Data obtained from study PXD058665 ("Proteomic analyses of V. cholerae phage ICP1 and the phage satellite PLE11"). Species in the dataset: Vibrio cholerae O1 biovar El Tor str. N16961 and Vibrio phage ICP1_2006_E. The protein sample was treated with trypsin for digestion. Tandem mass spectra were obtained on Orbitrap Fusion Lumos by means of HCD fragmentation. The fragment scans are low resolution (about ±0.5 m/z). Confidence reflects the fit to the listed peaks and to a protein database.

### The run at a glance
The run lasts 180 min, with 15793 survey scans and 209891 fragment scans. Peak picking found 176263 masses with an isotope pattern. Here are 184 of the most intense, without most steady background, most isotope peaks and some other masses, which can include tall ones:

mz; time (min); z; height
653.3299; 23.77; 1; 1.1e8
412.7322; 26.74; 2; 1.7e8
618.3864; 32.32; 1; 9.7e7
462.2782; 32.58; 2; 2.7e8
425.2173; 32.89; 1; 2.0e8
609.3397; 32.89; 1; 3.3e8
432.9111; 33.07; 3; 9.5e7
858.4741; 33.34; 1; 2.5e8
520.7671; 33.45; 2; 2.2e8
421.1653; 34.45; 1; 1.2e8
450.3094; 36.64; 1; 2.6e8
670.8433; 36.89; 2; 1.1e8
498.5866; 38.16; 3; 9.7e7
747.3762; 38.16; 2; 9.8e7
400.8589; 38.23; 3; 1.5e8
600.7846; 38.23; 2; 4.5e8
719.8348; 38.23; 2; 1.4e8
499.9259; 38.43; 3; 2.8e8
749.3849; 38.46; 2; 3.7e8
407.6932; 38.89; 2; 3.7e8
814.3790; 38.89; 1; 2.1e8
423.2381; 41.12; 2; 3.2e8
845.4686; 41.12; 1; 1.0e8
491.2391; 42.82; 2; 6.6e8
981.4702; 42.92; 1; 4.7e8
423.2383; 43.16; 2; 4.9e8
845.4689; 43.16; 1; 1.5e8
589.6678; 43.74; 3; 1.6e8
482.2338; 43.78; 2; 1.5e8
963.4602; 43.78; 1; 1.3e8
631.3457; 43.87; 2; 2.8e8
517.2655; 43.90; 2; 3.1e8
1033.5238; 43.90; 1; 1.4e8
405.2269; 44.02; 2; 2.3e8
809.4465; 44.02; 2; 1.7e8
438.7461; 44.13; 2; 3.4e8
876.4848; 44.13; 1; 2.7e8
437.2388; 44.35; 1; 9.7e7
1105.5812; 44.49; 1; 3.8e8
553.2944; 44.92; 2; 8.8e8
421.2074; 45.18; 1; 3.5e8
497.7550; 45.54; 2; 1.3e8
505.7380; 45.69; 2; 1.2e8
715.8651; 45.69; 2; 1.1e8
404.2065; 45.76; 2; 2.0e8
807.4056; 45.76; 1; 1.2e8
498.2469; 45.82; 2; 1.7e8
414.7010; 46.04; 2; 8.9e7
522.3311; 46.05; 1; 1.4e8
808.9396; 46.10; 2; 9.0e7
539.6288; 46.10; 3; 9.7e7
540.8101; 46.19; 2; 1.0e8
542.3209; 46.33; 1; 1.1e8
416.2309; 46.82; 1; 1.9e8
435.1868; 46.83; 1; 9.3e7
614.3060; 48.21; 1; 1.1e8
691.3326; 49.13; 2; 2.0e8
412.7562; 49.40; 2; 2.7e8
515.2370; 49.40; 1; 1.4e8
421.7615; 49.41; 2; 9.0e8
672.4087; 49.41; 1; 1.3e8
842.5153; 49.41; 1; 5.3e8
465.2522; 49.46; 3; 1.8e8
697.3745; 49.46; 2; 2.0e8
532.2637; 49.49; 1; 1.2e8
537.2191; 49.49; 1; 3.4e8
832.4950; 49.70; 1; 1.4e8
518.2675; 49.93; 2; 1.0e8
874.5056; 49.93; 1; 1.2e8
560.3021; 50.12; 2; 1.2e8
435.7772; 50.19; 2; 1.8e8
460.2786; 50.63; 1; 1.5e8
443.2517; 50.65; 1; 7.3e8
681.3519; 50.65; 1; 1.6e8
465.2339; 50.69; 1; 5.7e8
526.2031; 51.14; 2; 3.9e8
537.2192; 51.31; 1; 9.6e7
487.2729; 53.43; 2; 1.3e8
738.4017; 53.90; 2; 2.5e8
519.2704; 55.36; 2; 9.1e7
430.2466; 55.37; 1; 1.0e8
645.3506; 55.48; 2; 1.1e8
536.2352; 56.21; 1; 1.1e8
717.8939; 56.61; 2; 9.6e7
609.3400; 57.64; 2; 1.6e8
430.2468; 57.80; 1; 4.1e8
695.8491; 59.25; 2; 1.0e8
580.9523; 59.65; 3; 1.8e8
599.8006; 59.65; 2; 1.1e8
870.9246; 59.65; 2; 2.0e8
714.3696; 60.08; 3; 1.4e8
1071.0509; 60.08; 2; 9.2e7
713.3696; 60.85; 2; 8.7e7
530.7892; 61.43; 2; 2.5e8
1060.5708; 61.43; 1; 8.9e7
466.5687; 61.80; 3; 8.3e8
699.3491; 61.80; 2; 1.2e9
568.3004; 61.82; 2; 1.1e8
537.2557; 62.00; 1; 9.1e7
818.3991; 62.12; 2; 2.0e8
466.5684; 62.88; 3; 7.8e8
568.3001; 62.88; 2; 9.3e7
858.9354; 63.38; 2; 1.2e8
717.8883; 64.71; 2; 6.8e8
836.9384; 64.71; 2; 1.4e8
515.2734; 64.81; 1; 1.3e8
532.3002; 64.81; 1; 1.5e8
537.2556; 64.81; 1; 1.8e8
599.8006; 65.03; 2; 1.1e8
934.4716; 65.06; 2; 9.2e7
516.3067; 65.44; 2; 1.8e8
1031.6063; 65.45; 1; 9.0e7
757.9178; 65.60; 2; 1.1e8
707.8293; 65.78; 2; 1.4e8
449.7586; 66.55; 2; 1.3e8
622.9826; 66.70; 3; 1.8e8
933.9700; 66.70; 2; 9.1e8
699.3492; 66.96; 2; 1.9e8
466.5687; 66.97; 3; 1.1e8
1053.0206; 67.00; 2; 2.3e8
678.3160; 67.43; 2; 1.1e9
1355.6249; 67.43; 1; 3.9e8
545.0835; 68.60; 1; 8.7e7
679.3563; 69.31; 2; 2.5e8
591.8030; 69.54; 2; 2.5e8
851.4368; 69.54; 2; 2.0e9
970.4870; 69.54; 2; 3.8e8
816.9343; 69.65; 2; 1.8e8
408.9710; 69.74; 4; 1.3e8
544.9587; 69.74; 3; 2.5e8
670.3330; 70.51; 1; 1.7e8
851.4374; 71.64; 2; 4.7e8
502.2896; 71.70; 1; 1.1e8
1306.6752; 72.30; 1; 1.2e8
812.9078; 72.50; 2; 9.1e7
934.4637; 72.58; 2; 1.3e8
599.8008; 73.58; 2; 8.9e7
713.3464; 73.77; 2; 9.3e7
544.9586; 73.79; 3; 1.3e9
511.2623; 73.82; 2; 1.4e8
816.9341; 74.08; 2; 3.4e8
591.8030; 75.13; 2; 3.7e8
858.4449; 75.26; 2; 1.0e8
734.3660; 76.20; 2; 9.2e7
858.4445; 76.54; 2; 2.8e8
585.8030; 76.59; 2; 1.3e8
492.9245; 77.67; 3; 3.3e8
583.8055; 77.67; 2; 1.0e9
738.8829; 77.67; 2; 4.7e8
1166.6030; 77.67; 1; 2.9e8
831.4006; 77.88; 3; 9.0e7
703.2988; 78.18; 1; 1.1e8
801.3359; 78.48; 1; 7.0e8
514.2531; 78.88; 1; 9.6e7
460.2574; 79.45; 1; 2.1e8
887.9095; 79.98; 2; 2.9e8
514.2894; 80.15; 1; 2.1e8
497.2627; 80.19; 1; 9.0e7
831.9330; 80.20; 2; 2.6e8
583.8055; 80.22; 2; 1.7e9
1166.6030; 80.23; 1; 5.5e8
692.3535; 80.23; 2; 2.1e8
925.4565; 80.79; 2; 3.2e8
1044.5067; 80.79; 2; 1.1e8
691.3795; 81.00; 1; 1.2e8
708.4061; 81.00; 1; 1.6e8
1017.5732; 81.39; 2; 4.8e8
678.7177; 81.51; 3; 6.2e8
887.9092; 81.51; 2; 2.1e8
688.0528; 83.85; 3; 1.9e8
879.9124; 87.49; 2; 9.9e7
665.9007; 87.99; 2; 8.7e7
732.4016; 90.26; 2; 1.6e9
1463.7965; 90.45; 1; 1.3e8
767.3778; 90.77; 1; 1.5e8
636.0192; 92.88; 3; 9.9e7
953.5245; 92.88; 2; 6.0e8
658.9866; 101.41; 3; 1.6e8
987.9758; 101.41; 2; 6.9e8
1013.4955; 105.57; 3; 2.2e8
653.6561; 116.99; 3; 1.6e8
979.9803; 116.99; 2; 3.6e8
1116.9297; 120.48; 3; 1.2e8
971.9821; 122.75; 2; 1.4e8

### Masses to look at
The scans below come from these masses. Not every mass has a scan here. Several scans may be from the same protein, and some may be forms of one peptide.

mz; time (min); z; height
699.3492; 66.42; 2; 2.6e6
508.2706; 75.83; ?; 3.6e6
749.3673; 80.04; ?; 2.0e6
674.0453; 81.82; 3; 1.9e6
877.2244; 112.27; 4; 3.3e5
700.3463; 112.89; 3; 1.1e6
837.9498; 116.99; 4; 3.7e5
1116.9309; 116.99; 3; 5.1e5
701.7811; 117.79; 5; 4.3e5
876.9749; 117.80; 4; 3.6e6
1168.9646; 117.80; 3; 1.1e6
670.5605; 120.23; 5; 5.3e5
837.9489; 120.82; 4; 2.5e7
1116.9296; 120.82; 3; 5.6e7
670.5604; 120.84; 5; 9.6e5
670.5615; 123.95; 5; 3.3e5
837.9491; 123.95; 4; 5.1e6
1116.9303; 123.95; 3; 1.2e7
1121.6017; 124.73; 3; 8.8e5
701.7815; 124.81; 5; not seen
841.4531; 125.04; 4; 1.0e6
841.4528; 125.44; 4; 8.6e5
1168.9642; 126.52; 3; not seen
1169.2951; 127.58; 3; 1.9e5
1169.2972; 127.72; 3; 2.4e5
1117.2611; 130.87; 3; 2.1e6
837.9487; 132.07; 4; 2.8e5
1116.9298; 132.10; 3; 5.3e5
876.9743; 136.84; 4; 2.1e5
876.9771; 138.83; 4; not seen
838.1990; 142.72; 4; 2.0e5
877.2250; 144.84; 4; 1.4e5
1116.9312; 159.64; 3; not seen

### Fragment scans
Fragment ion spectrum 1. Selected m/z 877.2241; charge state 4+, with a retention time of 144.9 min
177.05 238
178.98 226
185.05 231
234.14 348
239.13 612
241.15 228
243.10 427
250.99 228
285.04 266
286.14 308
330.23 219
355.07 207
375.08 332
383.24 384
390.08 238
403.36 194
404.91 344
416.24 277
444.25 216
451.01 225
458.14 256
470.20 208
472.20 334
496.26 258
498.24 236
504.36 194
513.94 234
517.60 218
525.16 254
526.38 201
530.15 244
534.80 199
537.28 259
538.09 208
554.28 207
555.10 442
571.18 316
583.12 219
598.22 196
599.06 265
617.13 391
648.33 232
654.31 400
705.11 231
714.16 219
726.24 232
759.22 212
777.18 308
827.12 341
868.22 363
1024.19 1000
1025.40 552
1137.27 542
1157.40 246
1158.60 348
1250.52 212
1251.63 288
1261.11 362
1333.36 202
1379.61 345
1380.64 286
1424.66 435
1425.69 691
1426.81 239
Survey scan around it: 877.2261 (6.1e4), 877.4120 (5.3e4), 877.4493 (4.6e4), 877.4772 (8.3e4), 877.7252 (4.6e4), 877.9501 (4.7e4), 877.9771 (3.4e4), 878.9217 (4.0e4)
Fragment ions: no ion series assigned
Best candidate: unassigned

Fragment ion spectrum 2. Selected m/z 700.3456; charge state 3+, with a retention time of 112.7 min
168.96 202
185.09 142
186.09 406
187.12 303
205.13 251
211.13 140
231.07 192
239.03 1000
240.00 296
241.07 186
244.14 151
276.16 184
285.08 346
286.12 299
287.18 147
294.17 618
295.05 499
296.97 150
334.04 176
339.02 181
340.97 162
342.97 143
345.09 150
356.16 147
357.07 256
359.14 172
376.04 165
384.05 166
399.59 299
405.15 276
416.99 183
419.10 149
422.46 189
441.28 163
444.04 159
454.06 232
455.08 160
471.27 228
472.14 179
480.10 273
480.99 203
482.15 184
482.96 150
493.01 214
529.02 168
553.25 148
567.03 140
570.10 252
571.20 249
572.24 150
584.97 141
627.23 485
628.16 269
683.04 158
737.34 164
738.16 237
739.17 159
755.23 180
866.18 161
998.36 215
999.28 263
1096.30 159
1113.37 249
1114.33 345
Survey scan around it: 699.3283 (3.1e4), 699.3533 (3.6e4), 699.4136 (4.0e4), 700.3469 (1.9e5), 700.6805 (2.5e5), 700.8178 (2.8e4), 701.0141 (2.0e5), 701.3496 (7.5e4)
Fragment ions:
mz,ion
168.96,b2-H2O
276.16,y2-H2O
294.17,y2
339.02,b4-H2O
357.07,b4
405.15,y3-H2O
454.06,b5-NH3
471.27,b5
480.10,y4
553.25,b6-NH3
570.10,b6
627.23,y5
737.34,y6-H2O or b14(2+)
755.23,y6
998.36,y8
1113.37,y9
Best candidate: ADVANVVGFIDDQQFGEFK (prob. 0.99)
Source protein: Uncharacterized protein ORF123 (ORF123, F1D1E6, Vibrio phage ICP1)

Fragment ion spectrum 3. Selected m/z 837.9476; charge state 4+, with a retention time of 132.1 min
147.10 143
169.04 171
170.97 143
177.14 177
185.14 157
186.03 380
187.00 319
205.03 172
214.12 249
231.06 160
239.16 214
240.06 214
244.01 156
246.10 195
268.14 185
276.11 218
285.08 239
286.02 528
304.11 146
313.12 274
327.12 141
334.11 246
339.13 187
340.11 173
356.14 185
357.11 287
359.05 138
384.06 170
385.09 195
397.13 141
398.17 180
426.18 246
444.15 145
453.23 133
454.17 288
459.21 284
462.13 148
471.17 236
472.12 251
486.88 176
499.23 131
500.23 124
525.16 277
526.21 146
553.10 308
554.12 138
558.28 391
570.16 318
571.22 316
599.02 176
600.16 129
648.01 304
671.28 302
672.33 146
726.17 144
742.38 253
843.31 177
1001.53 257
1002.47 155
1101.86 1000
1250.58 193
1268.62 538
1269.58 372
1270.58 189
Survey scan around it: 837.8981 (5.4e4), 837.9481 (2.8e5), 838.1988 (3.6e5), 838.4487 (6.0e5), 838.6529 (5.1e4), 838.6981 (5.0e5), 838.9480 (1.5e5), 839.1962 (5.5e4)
Compared with scan 2, the neutral mass is about 1249.75 Da heavier. Shared peaks include that scan's b4, b5 and b6.
Fragment ions:
mz,ion
147.10,y1
169.04,b2-H2O
246.10,y2
268.14,b3-H2O
286.02,b3
327.12,y3-H2O
339.13,b4-H2O
357.11,b4
459.21,y4
471.17,b5
558.28,y5
570.16,b6
671.28,y6
672.33,y6 iso1
726.17,b8
742.38,y7
843.31,y8
1001.53,y10
1002.47,y10 iso1
1268.62,y13
1269.58,y13 iso1
Best candidate: ADVANVVGFIDDQQFGEFKPAVGTTALVNVVK (prob. 0.99)
Source protein: Uncharacterized protein ORF123 (ORF123, F1D1E6, Vibrio phage ICP1)

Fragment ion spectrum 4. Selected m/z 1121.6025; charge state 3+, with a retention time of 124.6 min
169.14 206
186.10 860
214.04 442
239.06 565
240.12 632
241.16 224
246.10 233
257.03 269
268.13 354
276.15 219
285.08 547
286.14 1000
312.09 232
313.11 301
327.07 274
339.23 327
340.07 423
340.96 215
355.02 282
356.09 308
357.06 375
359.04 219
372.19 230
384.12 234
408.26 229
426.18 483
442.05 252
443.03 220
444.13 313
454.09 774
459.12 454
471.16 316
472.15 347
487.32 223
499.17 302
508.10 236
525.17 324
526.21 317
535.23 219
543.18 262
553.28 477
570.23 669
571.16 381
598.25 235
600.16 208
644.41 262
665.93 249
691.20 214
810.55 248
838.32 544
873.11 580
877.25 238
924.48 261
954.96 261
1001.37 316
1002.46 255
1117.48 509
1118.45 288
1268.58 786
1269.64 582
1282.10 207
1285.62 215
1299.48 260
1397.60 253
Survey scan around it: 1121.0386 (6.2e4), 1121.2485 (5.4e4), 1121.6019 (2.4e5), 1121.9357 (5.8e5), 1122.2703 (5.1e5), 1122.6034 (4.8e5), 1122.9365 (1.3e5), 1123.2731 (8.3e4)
Fragment ions:
mz,ion
246.10,y2
286.14,b3
327.07,y3-H2O
357.06,b4
459.12,y4
471.16,b5
570.23,b6
810.55,b15(2+)
1001.37,y10
1002.46,y10 iso1
1268.58,y13
1269.64,y13 iso1
1397.60,y26(2+)
Best candidate: ADVANVVGFIDDQQFGE[Methyl]FKPAVGTTALVNVVK (prob. 0.20) / ADVANVVGFID[Methyl]DQQFGEFKPAVGTTALVNVVK (prob. 0.05) / ADVANVVGFIDD[Methyl]QQFGEFKPAVGTTALVNVVK (prob. 0.05)
The peaks do not settle the modification site.
Source protein: Uncharacterized protein ORF123 (ORF123, F1D1E6, Vibrio phage ICP1), if the peptide is right

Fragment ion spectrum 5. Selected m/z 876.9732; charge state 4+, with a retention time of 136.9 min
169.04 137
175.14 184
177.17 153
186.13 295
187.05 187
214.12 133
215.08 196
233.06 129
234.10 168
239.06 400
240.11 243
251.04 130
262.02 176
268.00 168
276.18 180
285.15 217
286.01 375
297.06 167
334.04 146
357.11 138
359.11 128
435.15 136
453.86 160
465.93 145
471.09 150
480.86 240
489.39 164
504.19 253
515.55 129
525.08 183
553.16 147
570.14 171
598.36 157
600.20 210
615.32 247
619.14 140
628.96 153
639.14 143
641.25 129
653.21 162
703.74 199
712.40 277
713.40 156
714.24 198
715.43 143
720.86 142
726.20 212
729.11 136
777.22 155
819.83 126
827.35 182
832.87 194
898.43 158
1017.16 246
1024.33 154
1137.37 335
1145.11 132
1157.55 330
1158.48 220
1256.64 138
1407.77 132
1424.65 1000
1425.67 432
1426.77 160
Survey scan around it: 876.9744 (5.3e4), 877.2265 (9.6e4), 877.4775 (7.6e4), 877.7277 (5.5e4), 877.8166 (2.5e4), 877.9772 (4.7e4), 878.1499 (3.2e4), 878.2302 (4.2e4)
Against scan 3, the neutral mass is about 156.10 Da heavier. The peaks in common include scan 3's b3, b4, b5, b6 and b8. Shifted by that mass: that scan's y4 to 615.32 (y5 here), y5 to 714.24 (y6 here), y6 to 827.35 (y7 here), y7 to 898.43 (y8 here), y10 to 1157.55 (y11 here).
Fragment ions:
mz,ion
175.14,y1
251.04,y4(2+)
268.00,b3-H2O
285.15,y2-H2O
286.01,b3
357.11,b4
471.09,b5
553.16,b6-NH3
570.14,b6
615.32,y5
628.96,y12(2+)
641.25,a7
714.24,y6
726.20,b8
827.35,y7
898.43,y8
1017.16,y19(2+)
1145.11,y21(2+)
1157.55,y11
1158.48,y11 iso1
1256.64,y12
1407.77,y14-NH3
1424.65,y14
1425.67,y14 iso1
Best candidate: ADVANVVGFIDDQQFGEFKPAVGTTALVNVVKR (prob. 0.99)
Source protein: Uncharacterized protein ORF123 (ORF123, F1D1E6, Vibrio phage ICP1)

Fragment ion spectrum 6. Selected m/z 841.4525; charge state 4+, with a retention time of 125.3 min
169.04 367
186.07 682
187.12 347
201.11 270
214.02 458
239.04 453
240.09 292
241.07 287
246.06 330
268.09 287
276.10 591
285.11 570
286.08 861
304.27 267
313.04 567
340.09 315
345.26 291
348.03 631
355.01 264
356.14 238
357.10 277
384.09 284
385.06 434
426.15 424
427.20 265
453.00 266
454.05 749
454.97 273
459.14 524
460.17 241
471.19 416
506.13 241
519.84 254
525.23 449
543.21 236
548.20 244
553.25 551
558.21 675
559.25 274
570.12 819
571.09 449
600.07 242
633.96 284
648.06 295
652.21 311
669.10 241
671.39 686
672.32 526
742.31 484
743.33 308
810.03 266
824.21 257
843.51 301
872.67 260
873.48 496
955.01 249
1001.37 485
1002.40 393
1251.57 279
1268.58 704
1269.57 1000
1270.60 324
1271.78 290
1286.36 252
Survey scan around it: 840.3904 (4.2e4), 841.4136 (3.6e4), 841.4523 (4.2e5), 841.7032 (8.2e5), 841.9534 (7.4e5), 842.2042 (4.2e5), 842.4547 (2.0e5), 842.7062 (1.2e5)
Compared with scan 3, this peptide measures about 14.02 Da heavier. Recurring here: that scan's y2, y4, y5, y6, y7, y8, y10 and y13.
Fragment ions:
mz,ion
246.06,y2
268.09,b3-H2O
286.08,b3
345.26,y3
357.10,b4
453.00,b5-H2O
459.14,y4
471.19,b5
558.21,y5
559.25,y5 iso1
570.12,b6
669.10,b7
671.39,y6
742.31,y7
843.51,y8
872.67,y17(2+)
873.48,b9
1001.37,y10
1002.40,y10 iso1
1251.57,y13-NH3 or b24-H2O(2+)
1268.58,y13
Best candidate: ADVANVVGFIDDQQFGE[Methyl]FKPAVGTTALVNVVK (prob. 0.70) / ADVANVVGFIDDQQFGEFK[Methyl]PAVGTTALVNVVK (prob. 0.05)
The peaks do not settle the modification site.
Source protein: Uncharacterized protein ORF123 (ORF123, F1D1E6, Vibrio phage ICP1), if the peptide is right

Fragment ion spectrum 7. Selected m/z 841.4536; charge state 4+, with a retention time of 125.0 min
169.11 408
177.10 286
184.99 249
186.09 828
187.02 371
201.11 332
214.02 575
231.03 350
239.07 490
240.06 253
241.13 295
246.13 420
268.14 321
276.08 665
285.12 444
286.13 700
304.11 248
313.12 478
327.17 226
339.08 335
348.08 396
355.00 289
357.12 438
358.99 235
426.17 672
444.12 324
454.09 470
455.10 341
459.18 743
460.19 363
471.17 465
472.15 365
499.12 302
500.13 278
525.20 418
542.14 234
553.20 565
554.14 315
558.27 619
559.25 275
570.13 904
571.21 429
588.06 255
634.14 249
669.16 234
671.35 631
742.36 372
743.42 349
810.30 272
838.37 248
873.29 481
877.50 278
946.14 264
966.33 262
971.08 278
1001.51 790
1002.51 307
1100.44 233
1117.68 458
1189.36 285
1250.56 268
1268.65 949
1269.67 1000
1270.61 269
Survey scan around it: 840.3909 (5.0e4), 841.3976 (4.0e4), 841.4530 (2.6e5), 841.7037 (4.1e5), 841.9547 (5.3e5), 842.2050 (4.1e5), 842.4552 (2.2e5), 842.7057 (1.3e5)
Relative to scan 3, the neutral mass is about 14.02 Da heavier. The peaks in common include scan 3's b6, y2, y4, y5, y6, y7, y10 and y13.
Fragment ions:
mz,ion
246.13,y2
286.13,b3
327.17,y3-H2O
339.08,b4-H2O
357.12,b4
459.18,y4
471.17,b5
553.20,b6-NH3
558.27,y5
559.25,y5 iso1
570.13,b6
571.21,b6 iso1
669.16,b7
671.35,y6
742.36,y7
810.30,b15(2+)
873.29,b9
946.14,y18(2+)
1001.51,y10
1002.51,y10 iso1
1100.44,y11
1189.36,y22(2+)
1268.65,y13
Best candidate: ADVANVVGFIDDQQFGE[Methyl]FKPAVGTTALVNVVK (prob. 0.70) / ADVANVVGFIDDQQFGEFK[Methyl]PAVGTTALVNVVK (prob. 0.05)
The peaks do not settle the modification site.
Source protein: Uncharacterized protein ORF123 (ORF123, F1D1E6, Vibrio phage ICP1), if the peptide is right

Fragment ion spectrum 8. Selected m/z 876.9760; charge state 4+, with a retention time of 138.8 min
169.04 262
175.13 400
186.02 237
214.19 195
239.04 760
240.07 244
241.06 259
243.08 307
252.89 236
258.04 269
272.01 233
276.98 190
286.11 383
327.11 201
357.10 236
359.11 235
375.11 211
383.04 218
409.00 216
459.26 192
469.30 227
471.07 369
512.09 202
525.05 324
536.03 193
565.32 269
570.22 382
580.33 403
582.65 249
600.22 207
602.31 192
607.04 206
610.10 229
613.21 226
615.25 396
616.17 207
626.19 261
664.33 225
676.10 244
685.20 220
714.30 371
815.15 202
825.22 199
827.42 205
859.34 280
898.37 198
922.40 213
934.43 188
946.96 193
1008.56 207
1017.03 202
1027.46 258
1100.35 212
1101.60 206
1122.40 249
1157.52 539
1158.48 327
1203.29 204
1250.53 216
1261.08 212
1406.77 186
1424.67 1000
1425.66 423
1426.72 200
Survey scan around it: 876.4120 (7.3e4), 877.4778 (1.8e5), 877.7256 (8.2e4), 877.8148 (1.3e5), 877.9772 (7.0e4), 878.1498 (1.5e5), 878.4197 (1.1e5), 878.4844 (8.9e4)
The same precursor as scan 5, but 2 min later. The peaks in common include that scan's y1, y5, y6, y7, y8, y11, y14 and y19(2+).
Fragment ions:
mz,ion
175.13,y1
258.04,a3
286.11,b3
357.10,b4
471.07,b5
570.22,b6
615.25,y5
616.17,y5 iso1
664.33,y13(2+)
714.30,y6
827.42,y7
898.37,y8
1017.03,y19(2+)
1100.35,y10
1157.52,y11
1158.48,y11 iso1
1203.29,b23(2+)
1406.77,y14-H2O
1424.67,y14
1425.66,y14 iso1
Best candidate: ADVANVVGFIDDQQFGEFKPAVGTTALVNVVKR (prob. 0.99)
Source protein: Uncharacterized protein ORF123 (ORF123, F1D1E6, Vibrio phage ICP1)

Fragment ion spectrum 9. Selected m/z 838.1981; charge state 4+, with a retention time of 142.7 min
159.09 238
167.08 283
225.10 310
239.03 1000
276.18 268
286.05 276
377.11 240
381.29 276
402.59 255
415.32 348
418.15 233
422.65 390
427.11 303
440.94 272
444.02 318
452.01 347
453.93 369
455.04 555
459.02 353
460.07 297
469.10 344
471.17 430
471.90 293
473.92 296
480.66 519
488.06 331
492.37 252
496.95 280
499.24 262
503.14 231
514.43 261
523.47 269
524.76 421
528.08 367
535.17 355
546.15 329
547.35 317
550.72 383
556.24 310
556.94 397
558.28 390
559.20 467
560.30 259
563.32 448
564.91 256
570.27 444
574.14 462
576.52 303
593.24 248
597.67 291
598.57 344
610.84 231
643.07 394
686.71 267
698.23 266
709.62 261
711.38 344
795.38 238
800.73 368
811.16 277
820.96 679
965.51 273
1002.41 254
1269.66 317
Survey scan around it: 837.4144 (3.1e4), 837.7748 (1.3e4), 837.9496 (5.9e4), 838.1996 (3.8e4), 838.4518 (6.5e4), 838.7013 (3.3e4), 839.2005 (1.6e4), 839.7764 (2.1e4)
Fragment ions:
mz,ion
159.09,a2
286.05,b3
459.02,y4
471.17,b5
558.28,y5
570.27,b6
698.23,a8
Best candidate: ADVANVVGFIDDQQFGEFKPAVGTTALVNVVK as its M+1 isotope (prob. 0.35)
Source protein: Uncharacterized protein ORF123 (ORF123, F1D1E6, Vibrio phage ICP1), if the peptide is right

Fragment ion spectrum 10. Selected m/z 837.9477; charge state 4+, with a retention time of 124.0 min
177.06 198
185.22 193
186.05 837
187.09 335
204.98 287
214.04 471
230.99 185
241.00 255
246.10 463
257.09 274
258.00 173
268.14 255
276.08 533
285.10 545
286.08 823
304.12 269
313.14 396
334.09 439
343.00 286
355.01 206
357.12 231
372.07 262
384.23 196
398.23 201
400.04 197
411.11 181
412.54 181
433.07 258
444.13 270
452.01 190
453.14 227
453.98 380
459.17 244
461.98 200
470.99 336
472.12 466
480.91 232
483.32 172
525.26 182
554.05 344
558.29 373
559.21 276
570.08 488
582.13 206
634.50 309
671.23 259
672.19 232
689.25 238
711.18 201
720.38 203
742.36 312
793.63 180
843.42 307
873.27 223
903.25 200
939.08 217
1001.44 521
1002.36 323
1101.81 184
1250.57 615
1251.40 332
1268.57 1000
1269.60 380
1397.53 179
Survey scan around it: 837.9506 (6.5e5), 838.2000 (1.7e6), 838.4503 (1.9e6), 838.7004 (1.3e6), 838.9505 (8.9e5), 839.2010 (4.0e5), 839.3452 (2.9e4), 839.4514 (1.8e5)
Same precursor as scan 3, but 8 min earlier. The peaks in common include scan 3's y2, y4, y5, y6, y7, y8, y10 and y13.
Fragment ions:
mz,ion
246.10,y2
268.14,b3-H2O
286.08,b3
357.12,b4
453.14,b5-H2O
459.17,y4
470.99,b5
558.29,y5
570.08,b6
671.23,y6
742.36,y7
843.42,y8
873.27,b9
903.25,b17(2+)
939.08,y18(2+)
1001.44,y10
1002.36,y10 iso1
1268.57,y13
1269.60,y13 iso1
Best candidate: ADVANVVGFIDDQQFGEFKPAVGTTALVNVVK (prob. 0.99)
Source protein: Uncharacterized protein ORF123 (ORF123, F1D1E6, Vibrio phage ICP1)

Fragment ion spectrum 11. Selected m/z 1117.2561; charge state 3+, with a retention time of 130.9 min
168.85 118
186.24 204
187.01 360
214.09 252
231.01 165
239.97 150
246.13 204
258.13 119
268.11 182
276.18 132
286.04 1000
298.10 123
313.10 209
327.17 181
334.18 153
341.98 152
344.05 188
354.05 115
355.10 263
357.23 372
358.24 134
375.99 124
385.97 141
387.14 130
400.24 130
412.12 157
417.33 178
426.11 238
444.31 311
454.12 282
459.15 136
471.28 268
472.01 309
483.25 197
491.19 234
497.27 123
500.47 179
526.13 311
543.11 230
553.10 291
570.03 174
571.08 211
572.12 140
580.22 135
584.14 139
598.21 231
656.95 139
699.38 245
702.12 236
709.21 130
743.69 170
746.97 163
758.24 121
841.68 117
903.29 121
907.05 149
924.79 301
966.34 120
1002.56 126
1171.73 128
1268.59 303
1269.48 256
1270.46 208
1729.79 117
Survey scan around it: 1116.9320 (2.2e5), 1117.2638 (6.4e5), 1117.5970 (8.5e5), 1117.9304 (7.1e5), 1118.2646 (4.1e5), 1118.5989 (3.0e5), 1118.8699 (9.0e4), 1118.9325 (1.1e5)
Fragment ions:
mz,ion
187.01,b2
246.13,y2
258.13,a3
268.11,b3-H2O
286.04,b3
327.17,y3-H2O
357.23,b4
454.12,b5-NH3
459.15,y4
471.28,b5
709.21,b8-NH3
1171.73,y12
1268.59,y13
1269.48,y13 iso1
1729.79,y17
Best candidate: ADVANVVGFIDDQ[Deamidated]QFGEFKPAVGTTALVNVVK (prob. 0.20) / ADVANVVGFIDDQQ[Deamidated]FGEFKPAVGTTALVNVVK (prob. 0.15) / ADVANVVGFIDDQQFGEFKPAVGTTALVN[Deamidated]VVK (prob. 0.15) / ADVAN[Deamidated]VVGFIDDQQFGEFKPAVGTTALVNVVK (prob. 0.15)
The peaks do not settle the modification site.
Source protein: Uncharacterized protein ORF123 (ORF123, F1D1E6, Vibrio phage ICP1), if the peptide is right

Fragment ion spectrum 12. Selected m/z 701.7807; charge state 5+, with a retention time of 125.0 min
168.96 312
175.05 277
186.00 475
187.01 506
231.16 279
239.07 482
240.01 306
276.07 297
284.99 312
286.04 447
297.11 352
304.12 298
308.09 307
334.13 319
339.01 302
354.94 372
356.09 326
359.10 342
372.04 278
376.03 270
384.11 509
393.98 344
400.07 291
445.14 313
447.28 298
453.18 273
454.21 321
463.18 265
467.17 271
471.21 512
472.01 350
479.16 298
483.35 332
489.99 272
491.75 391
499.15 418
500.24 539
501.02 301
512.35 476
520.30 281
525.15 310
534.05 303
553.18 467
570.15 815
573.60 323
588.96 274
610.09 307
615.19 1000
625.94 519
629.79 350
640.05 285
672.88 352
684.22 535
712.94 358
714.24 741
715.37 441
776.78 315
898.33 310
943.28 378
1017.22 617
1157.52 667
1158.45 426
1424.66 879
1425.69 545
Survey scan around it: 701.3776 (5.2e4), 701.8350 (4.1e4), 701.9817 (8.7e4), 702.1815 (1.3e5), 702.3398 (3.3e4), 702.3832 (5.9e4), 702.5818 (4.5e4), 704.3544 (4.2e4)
Same neutral mass as scan 5, at another charge, but 12 min earlier. Shared peaks include scan 5's b6, y1, y5, y6, y8, y11, y14 and y19(2+).
Fragment ions:
mz,ion
175.05,y1
187.01,b2
284.99,y2-H2O
286.04,b3
384.11,y3-H2O
453.18,b5-H2O
471.21,b5
570.15,b6
615.19,y5
712.94,y14(2+)
714.24,y6
715.37,y6 iso1
898.33,y8
943.28,y18(2+)
1017.22,y19(2+)
1157.52,y11
1158.45,y11 iso1
1424.66,y14
1425.69,y14 iso1
Best candidate: ADVANVVGFIDDQQFGEFKPAVGTTALVNVVKR (prob. 0.99)
Source protein: Uncharacterized protein ORF123 (ORF123, F1D1E6, Vibrio phage ICP1)

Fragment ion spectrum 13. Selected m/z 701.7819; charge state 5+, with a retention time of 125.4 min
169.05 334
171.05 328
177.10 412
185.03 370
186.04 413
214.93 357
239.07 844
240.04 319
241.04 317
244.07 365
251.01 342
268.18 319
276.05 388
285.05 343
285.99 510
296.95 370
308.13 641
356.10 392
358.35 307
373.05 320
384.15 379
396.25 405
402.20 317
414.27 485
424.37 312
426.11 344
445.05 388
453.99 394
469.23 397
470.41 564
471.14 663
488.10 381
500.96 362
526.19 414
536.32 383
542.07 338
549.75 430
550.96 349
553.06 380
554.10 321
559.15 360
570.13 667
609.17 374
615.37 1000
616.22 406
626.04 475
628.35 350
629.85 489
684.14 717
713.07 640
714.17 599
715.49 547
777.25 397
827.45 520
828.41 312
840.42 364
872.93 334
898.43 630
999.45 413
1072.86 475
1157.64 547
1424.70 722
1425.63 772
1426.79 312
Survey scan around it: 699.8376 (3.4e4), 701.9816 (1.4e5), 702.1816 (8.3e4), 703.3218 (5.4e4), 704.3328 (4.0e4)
The same neutral mass as scan 8, in a different charge state, but 13 min earlier. Recurring here: scan 8's b3, b5, b6, y5, y7, y8, y11 and y14.
Fragment ions:
mz,ion
285.05,y2-H2O
285.99,b3
384.15,y3-H2O
402.20,y3
471.14,b5
570.13,b6
615.37,y5
616.22,y5 iso1
827.45,y7
828.41,y7 iso1
898.43,y8
999.45,y9
1157.64,y11
1424.70,y14
1425.63,y14 iso1
Best candidate: ADVANVVGFIDDQQFGEFKPAVGTTALVNVVKR (prob. 0.99)
Source protein: Uncharacterized protein ORF123 (ORF123, F1D1E6, Vibrio phage ICP1)

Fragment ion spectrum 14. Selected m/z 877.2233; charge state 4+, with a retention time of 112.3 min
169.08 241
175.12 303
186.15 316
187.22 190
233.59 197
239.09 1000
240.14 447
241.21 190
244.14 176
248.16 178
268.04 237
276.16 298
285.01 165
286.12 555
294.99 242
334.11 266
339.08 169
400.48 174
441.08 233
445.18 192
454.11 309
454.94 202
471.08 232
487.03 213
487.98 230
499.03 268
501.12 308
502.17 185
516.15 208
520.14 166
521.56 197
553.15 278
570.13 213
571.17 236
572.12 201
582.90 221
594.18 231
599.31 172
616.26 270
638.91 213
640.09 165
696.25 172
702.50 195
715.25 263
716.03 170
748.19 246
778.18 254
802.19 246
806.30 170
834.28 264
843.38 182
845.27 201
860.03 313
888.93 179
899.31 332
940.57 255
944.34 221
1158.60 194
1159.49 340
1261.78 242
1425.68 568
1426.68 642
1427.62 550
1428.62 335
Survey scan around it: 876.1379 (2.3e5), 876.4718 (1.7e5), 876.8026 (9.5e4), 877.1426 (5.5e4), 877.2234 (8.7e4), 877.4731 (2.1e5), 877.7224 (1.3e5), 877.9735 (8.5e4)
Compared with scan 8, this peptide measures about 0.99 Da heavier. Recurring here: scan 8's b3, b5, b6 and y1.
Fragment ions:
mz,ion
175.12,y1
268.04,b3-H2O
285.01,y2-H2O
286.12,b3
339.08,b4-H2O
454.11,b5-NH3
471.08,b5
501.12,y4
553.15,b6-NH3
570.13,b6
616.26,y5
715.25,y6
845.27,a9
899.31,y8
944.34,y18(2+)
1158.60,y11
1425.68,y14
Best candidate: ADVANVVGFIDDQQFGEFKPAVGTTALVN[Deamidated]VVKR (prob. 0.75)
Source protein: Uncharacterized protein ORF123 (ORF123, F1D1E6, Vibrio phage ICP1), if the peptide is right

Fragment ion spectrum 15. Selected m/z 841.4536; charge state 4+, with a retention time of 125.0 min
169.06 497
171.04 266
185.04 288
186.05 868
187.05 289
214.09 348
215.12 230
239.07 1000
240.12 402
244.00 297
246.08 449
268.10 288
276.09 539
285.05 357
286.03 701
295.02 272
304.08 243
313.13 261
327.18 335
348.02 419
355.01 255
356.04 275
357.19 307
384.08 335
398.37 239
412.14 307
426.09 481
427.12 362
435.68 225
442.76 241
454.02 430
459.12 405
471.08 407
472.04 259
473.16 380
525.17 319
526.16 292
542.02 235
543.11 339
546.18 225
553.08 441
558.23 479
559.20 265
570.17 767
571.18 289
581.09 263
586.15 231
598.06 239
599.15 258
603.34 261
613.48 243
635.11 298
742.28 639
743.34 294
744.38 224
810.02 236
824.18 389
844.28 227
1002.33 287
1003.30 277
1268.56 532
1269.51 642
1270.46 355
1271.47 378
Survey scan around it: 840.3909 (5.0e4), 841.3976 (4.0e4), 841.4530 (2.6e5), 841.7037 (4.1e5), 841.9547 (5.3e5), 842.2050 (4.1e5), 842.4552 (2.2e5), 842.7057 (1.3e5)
Fragment ions:
mz,ion
246.08,y2
268.10,b3-H2O
286.03,b3
357.19,b4
459.12,y4
471.08,b5
558.23,y5
570.17,b6
571.18,b6 iso1
586.15,y12(2+)
742.28,y7
743.34,y7 iso1
844.28,y16(2+)
1268.56,y13
Best candidate: ADVANVVGFIDDQQFGE[Methyl]FKPAVGTTALVNVVK (prob. 0.20) / ADVANVVGFID[Methyl]DQQFGEFKPAVGTTALVNVVK (prob. 0.10) / ADVANVVGFIDD[Methyl]QQFGEFKPAVGTTALVNVVK (prob. 0.10)
The peaks do not settle the modification site.
Source protein: Uncharacterized protein ORF123 (ORF123, F1D1E6, Vibrio phage ICP1), if the peptide is right

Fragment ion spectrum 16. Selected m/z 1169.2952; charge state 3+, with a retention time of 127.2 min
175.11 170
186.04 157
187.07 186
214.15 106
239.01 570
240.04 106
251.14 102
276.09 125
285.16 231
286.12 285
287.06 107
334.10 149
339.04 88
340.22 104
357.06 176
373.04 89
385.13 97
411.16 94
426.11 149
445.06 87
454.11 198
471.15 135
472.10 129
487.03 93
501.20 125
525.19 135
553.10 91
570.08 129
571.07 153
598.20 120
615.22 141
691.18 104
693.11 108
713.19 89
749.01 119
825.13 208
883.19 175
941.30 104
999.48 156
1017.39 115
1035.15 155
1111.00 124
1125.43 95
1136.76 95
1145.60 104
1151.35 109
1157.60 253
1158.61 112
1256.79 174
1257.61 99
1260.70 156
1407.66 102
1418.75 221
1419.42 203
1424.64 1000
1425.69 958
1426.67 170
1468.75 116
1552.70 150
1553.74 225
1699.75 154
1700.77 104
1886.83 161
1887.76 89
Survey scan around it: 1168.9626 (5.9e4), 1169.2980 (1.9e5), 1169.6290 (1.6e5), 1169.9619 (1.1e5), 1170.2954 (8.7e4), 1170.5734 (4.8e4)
Fragment ions:
mz,ion
175.11,y1
187.07,b2
251.14,y4(2+)
285.16,y2-H2O
286.12,b3 or y2-NH3
339.04,b4-H2O
357.06,b4
385.13,y3-NH3
454.11,b5-NH3
471.15,b5
501.20,y4
553.10,b6-NH3
570.08,b6
598.20,y5-NH3
615.22,y5
999.48,y9
1017.39,y19(2+)
1125.43,b21(2+)
1136.76,y21-H2O(2+)
1145.60,y21(2+) or y32(3+)
1157.60,y11
1158.61,y11 iso1
1256.79,y12
1257.61,y12 iso1
1260.70,y23(2+)
1407.66,y14-NH3
1419.42,y26(2+)
1424.64,y14
1425.69,y14 iso1
1468.75,y27(2+)
1552.70,b30(2+) or y15
1699.75,y16
1700.77,y16 iso1
Best candidate: ADVANVVGFIDDQQ[Deamidated]FGEFKPAVGTTALVNVVKR (prob. 0.35) / ADVANVVGFIDDQ[Deamidated]QFGEFKPAVGTTALVNVVKR (prob. 0.30) / ADVANVVGFIDDQQFGEFKPAVGTTALVNVVKR as its M+1 isotope (prob. 0.05)
Source protein: Uncharacterized protein ORF123 (ORF123, F1D1E6, Vibrio phage ICP1), if the peptide is right

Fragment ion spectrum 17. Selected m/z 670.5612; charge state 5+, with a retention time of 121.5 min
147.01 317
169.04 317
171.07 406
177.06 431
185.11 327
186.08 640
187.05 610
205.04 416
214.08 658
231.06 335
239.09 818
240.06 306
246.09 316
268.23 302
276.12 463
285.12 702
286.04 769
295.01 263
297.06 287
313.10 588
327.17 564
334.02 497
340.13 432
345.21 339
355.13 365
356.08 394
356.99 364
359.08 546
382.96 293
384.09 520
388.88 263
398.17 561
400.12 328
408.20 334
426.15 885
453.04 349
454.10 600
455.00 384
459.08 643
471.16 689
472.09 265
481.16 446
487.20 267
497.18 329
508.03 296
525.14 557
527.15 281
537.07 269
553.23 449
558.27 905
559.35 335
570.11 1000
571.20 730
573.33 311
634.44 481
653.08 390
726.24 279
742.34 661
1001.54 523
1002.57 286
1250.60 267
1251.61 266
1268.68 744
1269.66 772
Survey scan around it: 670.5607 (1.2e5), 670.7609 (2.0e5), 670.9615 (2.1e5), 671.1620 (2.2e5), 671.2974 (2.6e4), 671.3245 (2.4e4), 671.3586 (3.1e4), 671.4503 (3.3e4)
Same neutral mass as scan 10, in a different charge state, but 3 min earlier. Shared peaks include scan 10's b5, b6, y2, y4, y5, y7, y10 and y13.
Fragment ions:
mz,ion
147.01,y1
246.09,y2
286.04,b3
327.17,y3-H2O
345.21,y3
459.08,y4
471.16,b5
472.09,b5 iso1
558.27,y5
559.35,y5 iso1
570.11,b6
726.24,b8
742.34,y7
1001.54,y10
1002.57,y10 iso1
1250.60,y13-H2O
1268.68,y13
Best candidate: ADVANVVGFIDDQQFGEFKPAVGTTALVNVVK (prob. 0.90)
Source protein: Uncharacterized protein ORF123 (ORF123, F1D1E6, Vibrio phage ICP1)

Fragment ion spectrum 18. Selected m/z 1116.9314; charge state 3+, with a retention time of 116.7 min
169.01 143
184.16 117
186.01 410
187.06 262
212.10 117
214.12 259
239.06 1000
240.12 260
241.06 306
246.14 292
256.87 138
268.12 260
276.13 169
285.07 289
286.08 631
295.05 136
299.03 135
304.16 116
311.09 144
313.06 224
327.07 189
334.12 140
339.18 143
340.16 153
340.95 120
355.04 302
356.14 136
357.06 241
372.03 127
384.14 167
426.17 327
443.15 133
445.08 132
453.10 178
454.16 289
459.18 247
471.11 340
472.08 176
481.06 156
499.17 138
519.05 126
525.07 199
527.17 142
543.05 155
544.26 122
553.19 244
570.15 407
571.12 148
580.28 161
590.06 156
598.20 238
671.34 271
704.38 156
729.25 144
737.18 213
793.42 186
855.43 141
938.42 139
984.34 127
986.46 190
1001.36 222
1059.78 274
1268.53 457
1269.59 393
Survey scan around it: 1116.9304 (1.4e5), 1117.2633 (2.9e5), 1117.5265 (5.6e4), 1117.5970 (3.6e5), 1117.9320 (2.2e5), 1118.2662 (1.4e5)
Same neutral mass as scan 17, in a different charge state, but 5 min earlier. Recurring here: scan 17's b3, b5, b6, y2, y4, y10 and y13.
Fragment ions:
mz,ion
169.01,b2-H2O
246.14,y2
268.12,b3-H2O
286.08,b3
357.06,b4
443.15,a5
453.10,b5-H2O
459.18,y4
471.11,b5
553.19,b6-NH3
570.15,b6
571.12,b6 iso1
671.34,y6
855.43,b9-H2O
986.46,b10
1001.36,y10
1268.53,y13
1269.59,y13 iso1
Best candidate: ADVANVVGFIDDQQFGEFKPAVGTTALVNVVK (prob. 0.90)
Source protein: Uncharacterized protein ORF123 (ORF123, F1D1E6, Vibrio phage ICP1)

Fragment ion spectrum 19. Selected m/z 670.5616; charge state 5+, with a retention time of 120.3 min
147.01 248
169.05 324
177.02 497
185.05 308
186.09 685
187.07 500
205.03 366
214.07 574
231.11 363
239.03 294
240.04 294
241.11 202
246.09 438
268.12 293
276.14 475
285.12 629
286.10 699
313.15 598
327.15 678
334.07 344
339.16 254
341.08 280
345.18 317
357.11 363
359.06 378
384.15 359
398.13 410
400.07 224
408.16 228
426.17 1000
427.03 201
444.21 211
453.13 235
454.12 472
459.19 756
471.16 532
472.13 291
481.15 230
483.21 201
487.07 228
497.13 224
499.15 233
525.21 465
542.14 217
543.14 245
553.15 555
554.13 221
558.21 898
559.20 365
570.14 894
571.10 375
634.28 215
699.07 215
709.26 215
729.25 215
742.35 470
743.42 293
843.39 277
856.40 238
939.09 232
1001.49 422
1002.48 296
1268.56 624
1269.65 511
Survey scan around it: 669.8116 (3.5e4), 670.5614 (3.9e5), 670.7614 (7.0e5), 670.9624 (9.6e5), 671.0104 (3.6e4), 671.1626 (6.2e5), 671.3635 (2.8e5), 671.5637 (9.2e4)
The same neutral mass as scan 18, at another charge, but 4 min later. The peaks in common include that scan's b3, b4, b5, b6, y2, y4, y10 and y13.
Fragment ions:
mz,ion
147.01,y1
246.09,y2
268.12,b3-H2O
286.10,b3
327.15,y3-H2O
339.16,b4-H2O
345.18,y3
357.11,b4
453.13,b5-H2O
454.12,b5-NH3
459.19,y4
471.16,b5
553.15,b6-NH3
554.13,b6-NH3 iso1
558.21,y5
559.20,y5 iso1
570.14,b6
571.10,b6 iso1
699.07,y14(2+)
709.26,b8-NH3
742.35,y7
743.42,y7 iso1
843.39,y8
856.40,y17-H2O(2+) or b9-NH3
939.09,y18(2+)
1001.49,y10
1002.48,y10 iso1
1268.56,y13
1269.65,y13 iso1
Best candidate: ADVANVVGFIDDQQFGEFKPAVGTTALVNVVK (prob. 0.99)
Source protein: Uncharacterized protein ORF123 (ORF123, F1D1E6, Vibrio phage ICP1)

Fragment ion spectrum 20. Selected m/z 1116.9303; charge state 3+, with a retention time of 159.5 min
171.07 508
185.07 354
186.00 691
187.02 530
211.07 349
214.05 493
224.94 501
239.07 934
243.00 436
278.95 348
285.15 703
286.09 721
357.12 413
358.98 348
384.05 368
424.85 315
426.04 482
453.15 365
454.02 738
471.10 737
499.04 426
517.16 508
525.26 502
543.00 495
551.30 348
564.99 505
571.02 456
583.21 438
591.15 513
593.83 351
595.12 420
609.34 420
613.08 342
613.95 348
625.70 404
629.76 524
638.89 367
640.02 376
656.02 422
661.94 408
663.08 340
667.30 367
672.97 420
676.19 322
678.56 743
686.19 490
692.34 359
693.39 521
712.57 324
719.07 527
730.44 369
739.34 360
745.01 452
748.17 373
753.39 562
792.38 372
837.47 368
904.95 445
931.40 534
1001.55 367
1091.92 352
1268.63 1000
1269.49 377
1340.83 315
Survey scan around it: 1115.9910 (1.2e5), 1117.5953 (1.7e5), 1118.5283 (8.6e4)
The same neutral mass as scan 17, in a different charge state, but 38 min later. Recurring here: scan 17's b3, b5, y10 and y13.
Fragment ions:
mz,ion
286.09,b3
357.12,b4
471.10,b5
837.47,y16(2+)
1001.55,y10
1268.63,y13
1269.49,y13 iso1
1340.83,y25(2+)
Best candidate: ADVANVVGFIDDQQFGEFKPAVGTTALVNVVK (prob. 0.90)
Source protein: Uncharacterized protein ORF123 (ORF123, F1D1E6, Vibrio phage ICP1)

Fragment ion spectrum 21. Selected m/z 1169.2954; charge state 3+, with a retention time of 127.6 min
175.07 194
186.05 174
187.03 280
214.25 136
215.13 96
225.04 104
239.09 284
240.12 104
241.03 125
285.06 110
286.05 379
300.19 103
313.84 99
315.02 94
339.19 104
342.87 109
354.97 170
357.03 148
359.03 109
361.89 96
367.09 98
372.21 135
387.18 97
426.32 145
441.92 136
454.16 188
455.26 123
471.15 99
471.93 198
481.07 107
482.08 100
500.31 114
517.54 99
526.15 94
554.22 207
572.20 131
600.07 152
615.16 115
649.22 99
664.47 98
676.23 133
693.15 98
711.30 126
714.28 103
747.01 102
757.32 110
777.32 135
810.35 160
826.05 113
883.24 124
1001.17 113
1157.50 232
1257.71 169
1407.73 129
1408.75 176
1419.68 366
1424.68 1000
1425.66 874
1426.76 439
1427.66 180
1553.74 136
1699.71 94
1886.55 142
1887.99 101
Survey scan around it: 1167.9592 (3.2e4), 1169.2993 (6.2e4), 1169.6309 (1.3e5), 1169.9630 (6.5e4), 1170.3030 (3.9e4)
Fragment ions:
mz,ion
175.07,y1
187.03,b2
285.06,y2-H2O
286.05,b3
339.19,b4-H2O
357.03,b4
454.16,b5-NH3
471.15,b5
500.31,y9(2+)
615.16,y5
664.47,y13(2+)
714.28,y6
810.35,y7-NH3 or b15(2+)
1157.50,y11
1407.73,y14-NH3
1424.68,y14
1425.66,y14 iso1
Best candidate: ADVANVVGFIDDQQFGEFKPAVGTTALVNVVKR as its M+1 isotope (prob. 0.45) / ADVAN[Deamidated]VVGFIDDQQFGEFKPAVGTTALVNVVKR (prob. 0.30) / ADVANVVGFIDDQ[Deamidated]QFGEFKPAVGTTALVNVVKR (prob. 0.05)
Source protein: Uncharacterized protein ORF123 (ORF123, F1D1E6, Vibrio phage ICP1), if the peptide is right

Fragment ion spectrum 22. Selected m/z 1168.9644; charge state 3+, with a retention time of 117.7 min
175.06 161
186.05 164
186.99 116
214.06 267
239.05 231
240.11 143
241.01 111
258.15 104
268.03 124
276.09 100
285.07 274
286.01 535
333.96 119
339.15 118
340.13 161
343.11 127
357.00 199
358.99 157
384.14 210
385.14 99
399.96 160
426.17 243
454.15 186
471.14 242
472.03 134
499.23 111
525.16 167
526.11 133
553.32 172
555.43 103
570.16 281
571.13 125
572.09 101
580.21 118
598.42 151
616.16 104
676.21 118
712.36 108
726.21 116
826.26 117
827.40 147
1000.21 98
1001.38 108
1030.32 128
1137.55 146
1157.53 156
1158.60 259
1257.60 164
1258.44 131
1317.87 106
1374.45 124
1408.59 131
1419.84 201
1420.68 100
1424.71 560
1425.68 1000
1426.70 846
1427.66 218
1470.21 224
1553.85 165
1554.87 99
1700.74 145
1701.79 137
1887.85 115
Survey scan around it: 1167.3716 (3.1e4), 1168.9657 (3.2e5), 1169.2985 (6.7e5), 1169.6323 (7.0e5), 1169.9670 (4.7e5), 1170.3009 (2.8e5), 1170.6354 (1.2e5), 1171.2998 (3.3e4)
The same neutral mass as scan 13, in a different charge state, but 8 min earlier. Shared peaks include scan 13's b3, b5, b6, y7, y11 and y14.
Fragment ions:
mz,ion
175.06,y1
268.03,b3-H2O
285.07,y2-H2O
286.01,b3
339.15,b4-H2O
357.00,b4
384.14,y3-H2O
454.15,b5-NH3
471.14,b5
570.16,b6
571.13,b6 iso1
726.21,b8
827.40,y7
1157.53,y11
1424.71,y14
Best candidate: ADVANVVGFIDDQQFGEFKPAVGTTALVNVVKR (prob. 0.90)
Source protein: Uncharacterized protein ORF123 (ORF123, F1D1E6, Vibrio phage ICP1)

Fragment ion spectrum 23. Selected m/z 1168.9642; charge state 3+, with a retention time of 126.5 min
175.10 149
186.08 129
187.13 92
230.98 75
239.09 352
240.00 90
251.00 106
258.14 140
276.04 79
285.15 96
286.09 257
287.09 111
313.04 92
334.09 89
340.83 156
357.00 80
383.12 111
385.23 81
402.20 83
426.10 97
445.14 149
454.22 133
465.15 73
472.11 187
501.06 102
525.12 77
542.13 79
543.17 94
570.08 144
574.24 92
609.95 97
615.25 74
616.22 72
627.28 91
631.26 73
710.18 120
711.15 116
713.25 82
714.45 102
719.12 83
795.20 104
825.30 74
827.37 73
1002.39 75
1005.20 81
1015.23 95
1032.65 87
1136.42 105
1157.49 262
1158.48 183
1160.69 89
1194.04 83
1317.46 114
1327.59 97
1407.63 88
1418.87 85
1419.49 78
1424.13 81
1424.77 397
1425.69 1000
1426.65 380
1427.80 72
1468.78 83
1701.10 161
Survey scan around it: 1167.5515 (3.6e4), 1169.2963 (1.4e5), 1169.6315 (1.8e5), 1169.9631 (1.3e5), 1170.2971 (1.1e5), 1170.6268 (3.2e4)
Same precursor as scan 22, but 9 min later. Recurring here: that scan's b4, b6, y1, y7, y11 and y14.
Fragment ions:
mz,ion
175.10,y1
251.00,y4(2+)
258.14,a3
285.15,y2-H2O
286.09,b3 or y2-NH3
357.00,b4
385.23,y3-NH3
402.20,y3
501.06,y4
542.13,a6
570.08,b6
615.25,y5
714.45,y6
827.37,y7
1157.49,y11
1158.48,y11 iso1
1327.59,y13
1407.63,y14-NH3
1418.87,y26(2+)
1424.77,y14
1468.78,y27(2+)
Best candidate: ADVANVVGFIDDQQFGEFKPAVGTTALVNVVKR (prob. 0.90)
Source protein: Uncharacterized protein ORF123 (ORF123, F1D1E6, Vibrio phage ICP1)

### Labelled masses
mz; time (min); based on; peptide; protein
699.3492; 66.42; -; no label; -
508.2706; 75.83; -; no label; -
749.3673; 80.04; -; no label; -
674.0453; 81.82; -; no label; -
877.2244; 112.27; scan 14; ADVANVVGFIDDQQFGEFKPAVGTTALVN[Deamidated]VVKR (uncertain); ORF123, if the peptide is right
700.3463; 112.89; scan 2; ADVANVVGFIDDQQFGEFK; ORF123
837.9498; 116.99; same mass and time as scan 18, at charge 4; ADVANVVGFIDDQQFGEFKPAVGTTALVNVVK; ORF123
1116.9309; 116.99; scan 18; ADVANVVGFIDDQQFGEFKPAVGTTALVNVVK; ORF123
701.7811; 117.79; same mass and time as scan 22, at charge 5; ADVANVVGFIDDQQFGEFKPAVGTTALVNVVKR; ORF123
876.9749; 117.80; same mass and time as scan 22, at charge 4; ADVANVVGFIDDQQFGEFKPAVGTTALVNVVKR; ORF123
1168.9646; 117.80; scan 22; ADVANVVGFIDDQQFGEFKPAVGTTALVNVVKR; ORF123
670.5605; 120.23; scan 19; ADVANVVGFIDDQQFGEFKPAVGTTALVNVVK; ORF123
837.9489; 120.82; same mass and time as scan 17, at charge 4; ADVANVVGFIDDQQFGEFKPAVGTTALVNVVK; ORF123
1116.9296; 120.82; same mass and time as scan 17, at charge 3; ADVANVVGFIDDQQFGEFKPAVGTTALVNVVK; ORF123
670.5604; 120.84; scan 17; ADVANVVGFIDDQQFGEFKPAVGTTALVNVVK; ORF123
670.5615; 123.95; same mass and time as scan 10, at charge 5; ADVANVVGFIDDQQFGEFKPAVGTTALVNVVK; ORF123
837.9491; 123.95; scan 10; ADVANVVGFIDDQQFGEFKPAVGTTALVNVVK; ORF123
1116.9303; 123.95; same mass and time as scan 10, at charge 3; ADVANVVGFIDDQQFGEFKPAVGTTALVNVVK; ORF123
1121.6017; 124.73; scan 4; ADVANVVGFIDDQQFGE[Methyl]FKPAVGTTALVNVVK (only a guess); ORF123, if the peptide is right
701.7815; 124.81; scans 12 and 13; ADVANVVGFIDDQQFGEFKPAVGTTALVNVVKR; ORF123
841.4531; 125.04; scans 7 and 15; ADVANVVGFIDDQQFGE[Methyl]FKPAVGTTALVNVVK (uncertain); ORF123, if the peptide is right
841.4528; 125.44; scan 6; ADVANVVGFIDDQQFGE[Methyl]FKPAVGTTALVNVVK (uncertain); ORF123, if the peptide is right
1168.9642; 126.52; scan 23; ADVANVVGFIDDQQFGEFKPAVGTTALVNVVKR; ORF123
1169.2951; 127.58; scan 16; ADVANVVGFIDDQQ[Deamidated]FGEFKPAVGTTALVNVVKR (only a guess); ORF123, if the peptide is right
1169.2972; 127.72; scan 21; ADVANVVGFIDDQQFGEFKPAVGTTALVNVVKR as its M+1 isotope (only a guess); ORF123, if the peptide is right
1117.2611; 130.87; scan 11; ADVANVVGFIDDQ[Deamidated]QFGEFKPAVGTTALVNVVK (only a guess); ORF123, if the peptide is right
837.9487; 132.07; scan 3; ADVANVVGFIDDQQFGEFKPAVGTTALVNVVK; ORF123
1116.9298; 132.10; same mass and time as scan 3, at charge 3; ADVANVVGFIDDQQFGEFKPAVGTTALVNVVK; ORF123
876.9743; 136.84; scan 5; ADVANVVGFIDDQQFGEFKPAVGTTALVNVVKR; ORF123
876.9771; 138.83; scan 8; ADVANVVGFIDDQQFGEFKPAVGTTALVNVVKR; ORF123
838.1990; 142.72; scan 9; ADVANVVGFIDDQQFGEFKPAVGTTALVNVVK as its M+1 isotope (only a guess); ORF123, if the peptide is right
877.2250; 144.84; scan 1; no label; -
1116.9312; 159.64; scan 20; ADVANVVGFIDDQQFGEFKPAVGTTALVNVVK; ORF123

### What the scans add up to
- Scans 2, 3, 5, 8, 10, 12, 13, 17, 18, 19, 20, 22 and 23: 3 peptides of Uncharacterized protein ORF123 (ORF123, F1D1E6, Vibrio phage ICP1). These scans cover residues 47-79 of its 127 residues. Scans 4, 6, 7, 9, 11, 14, 15, 16 and 21 may belong here too.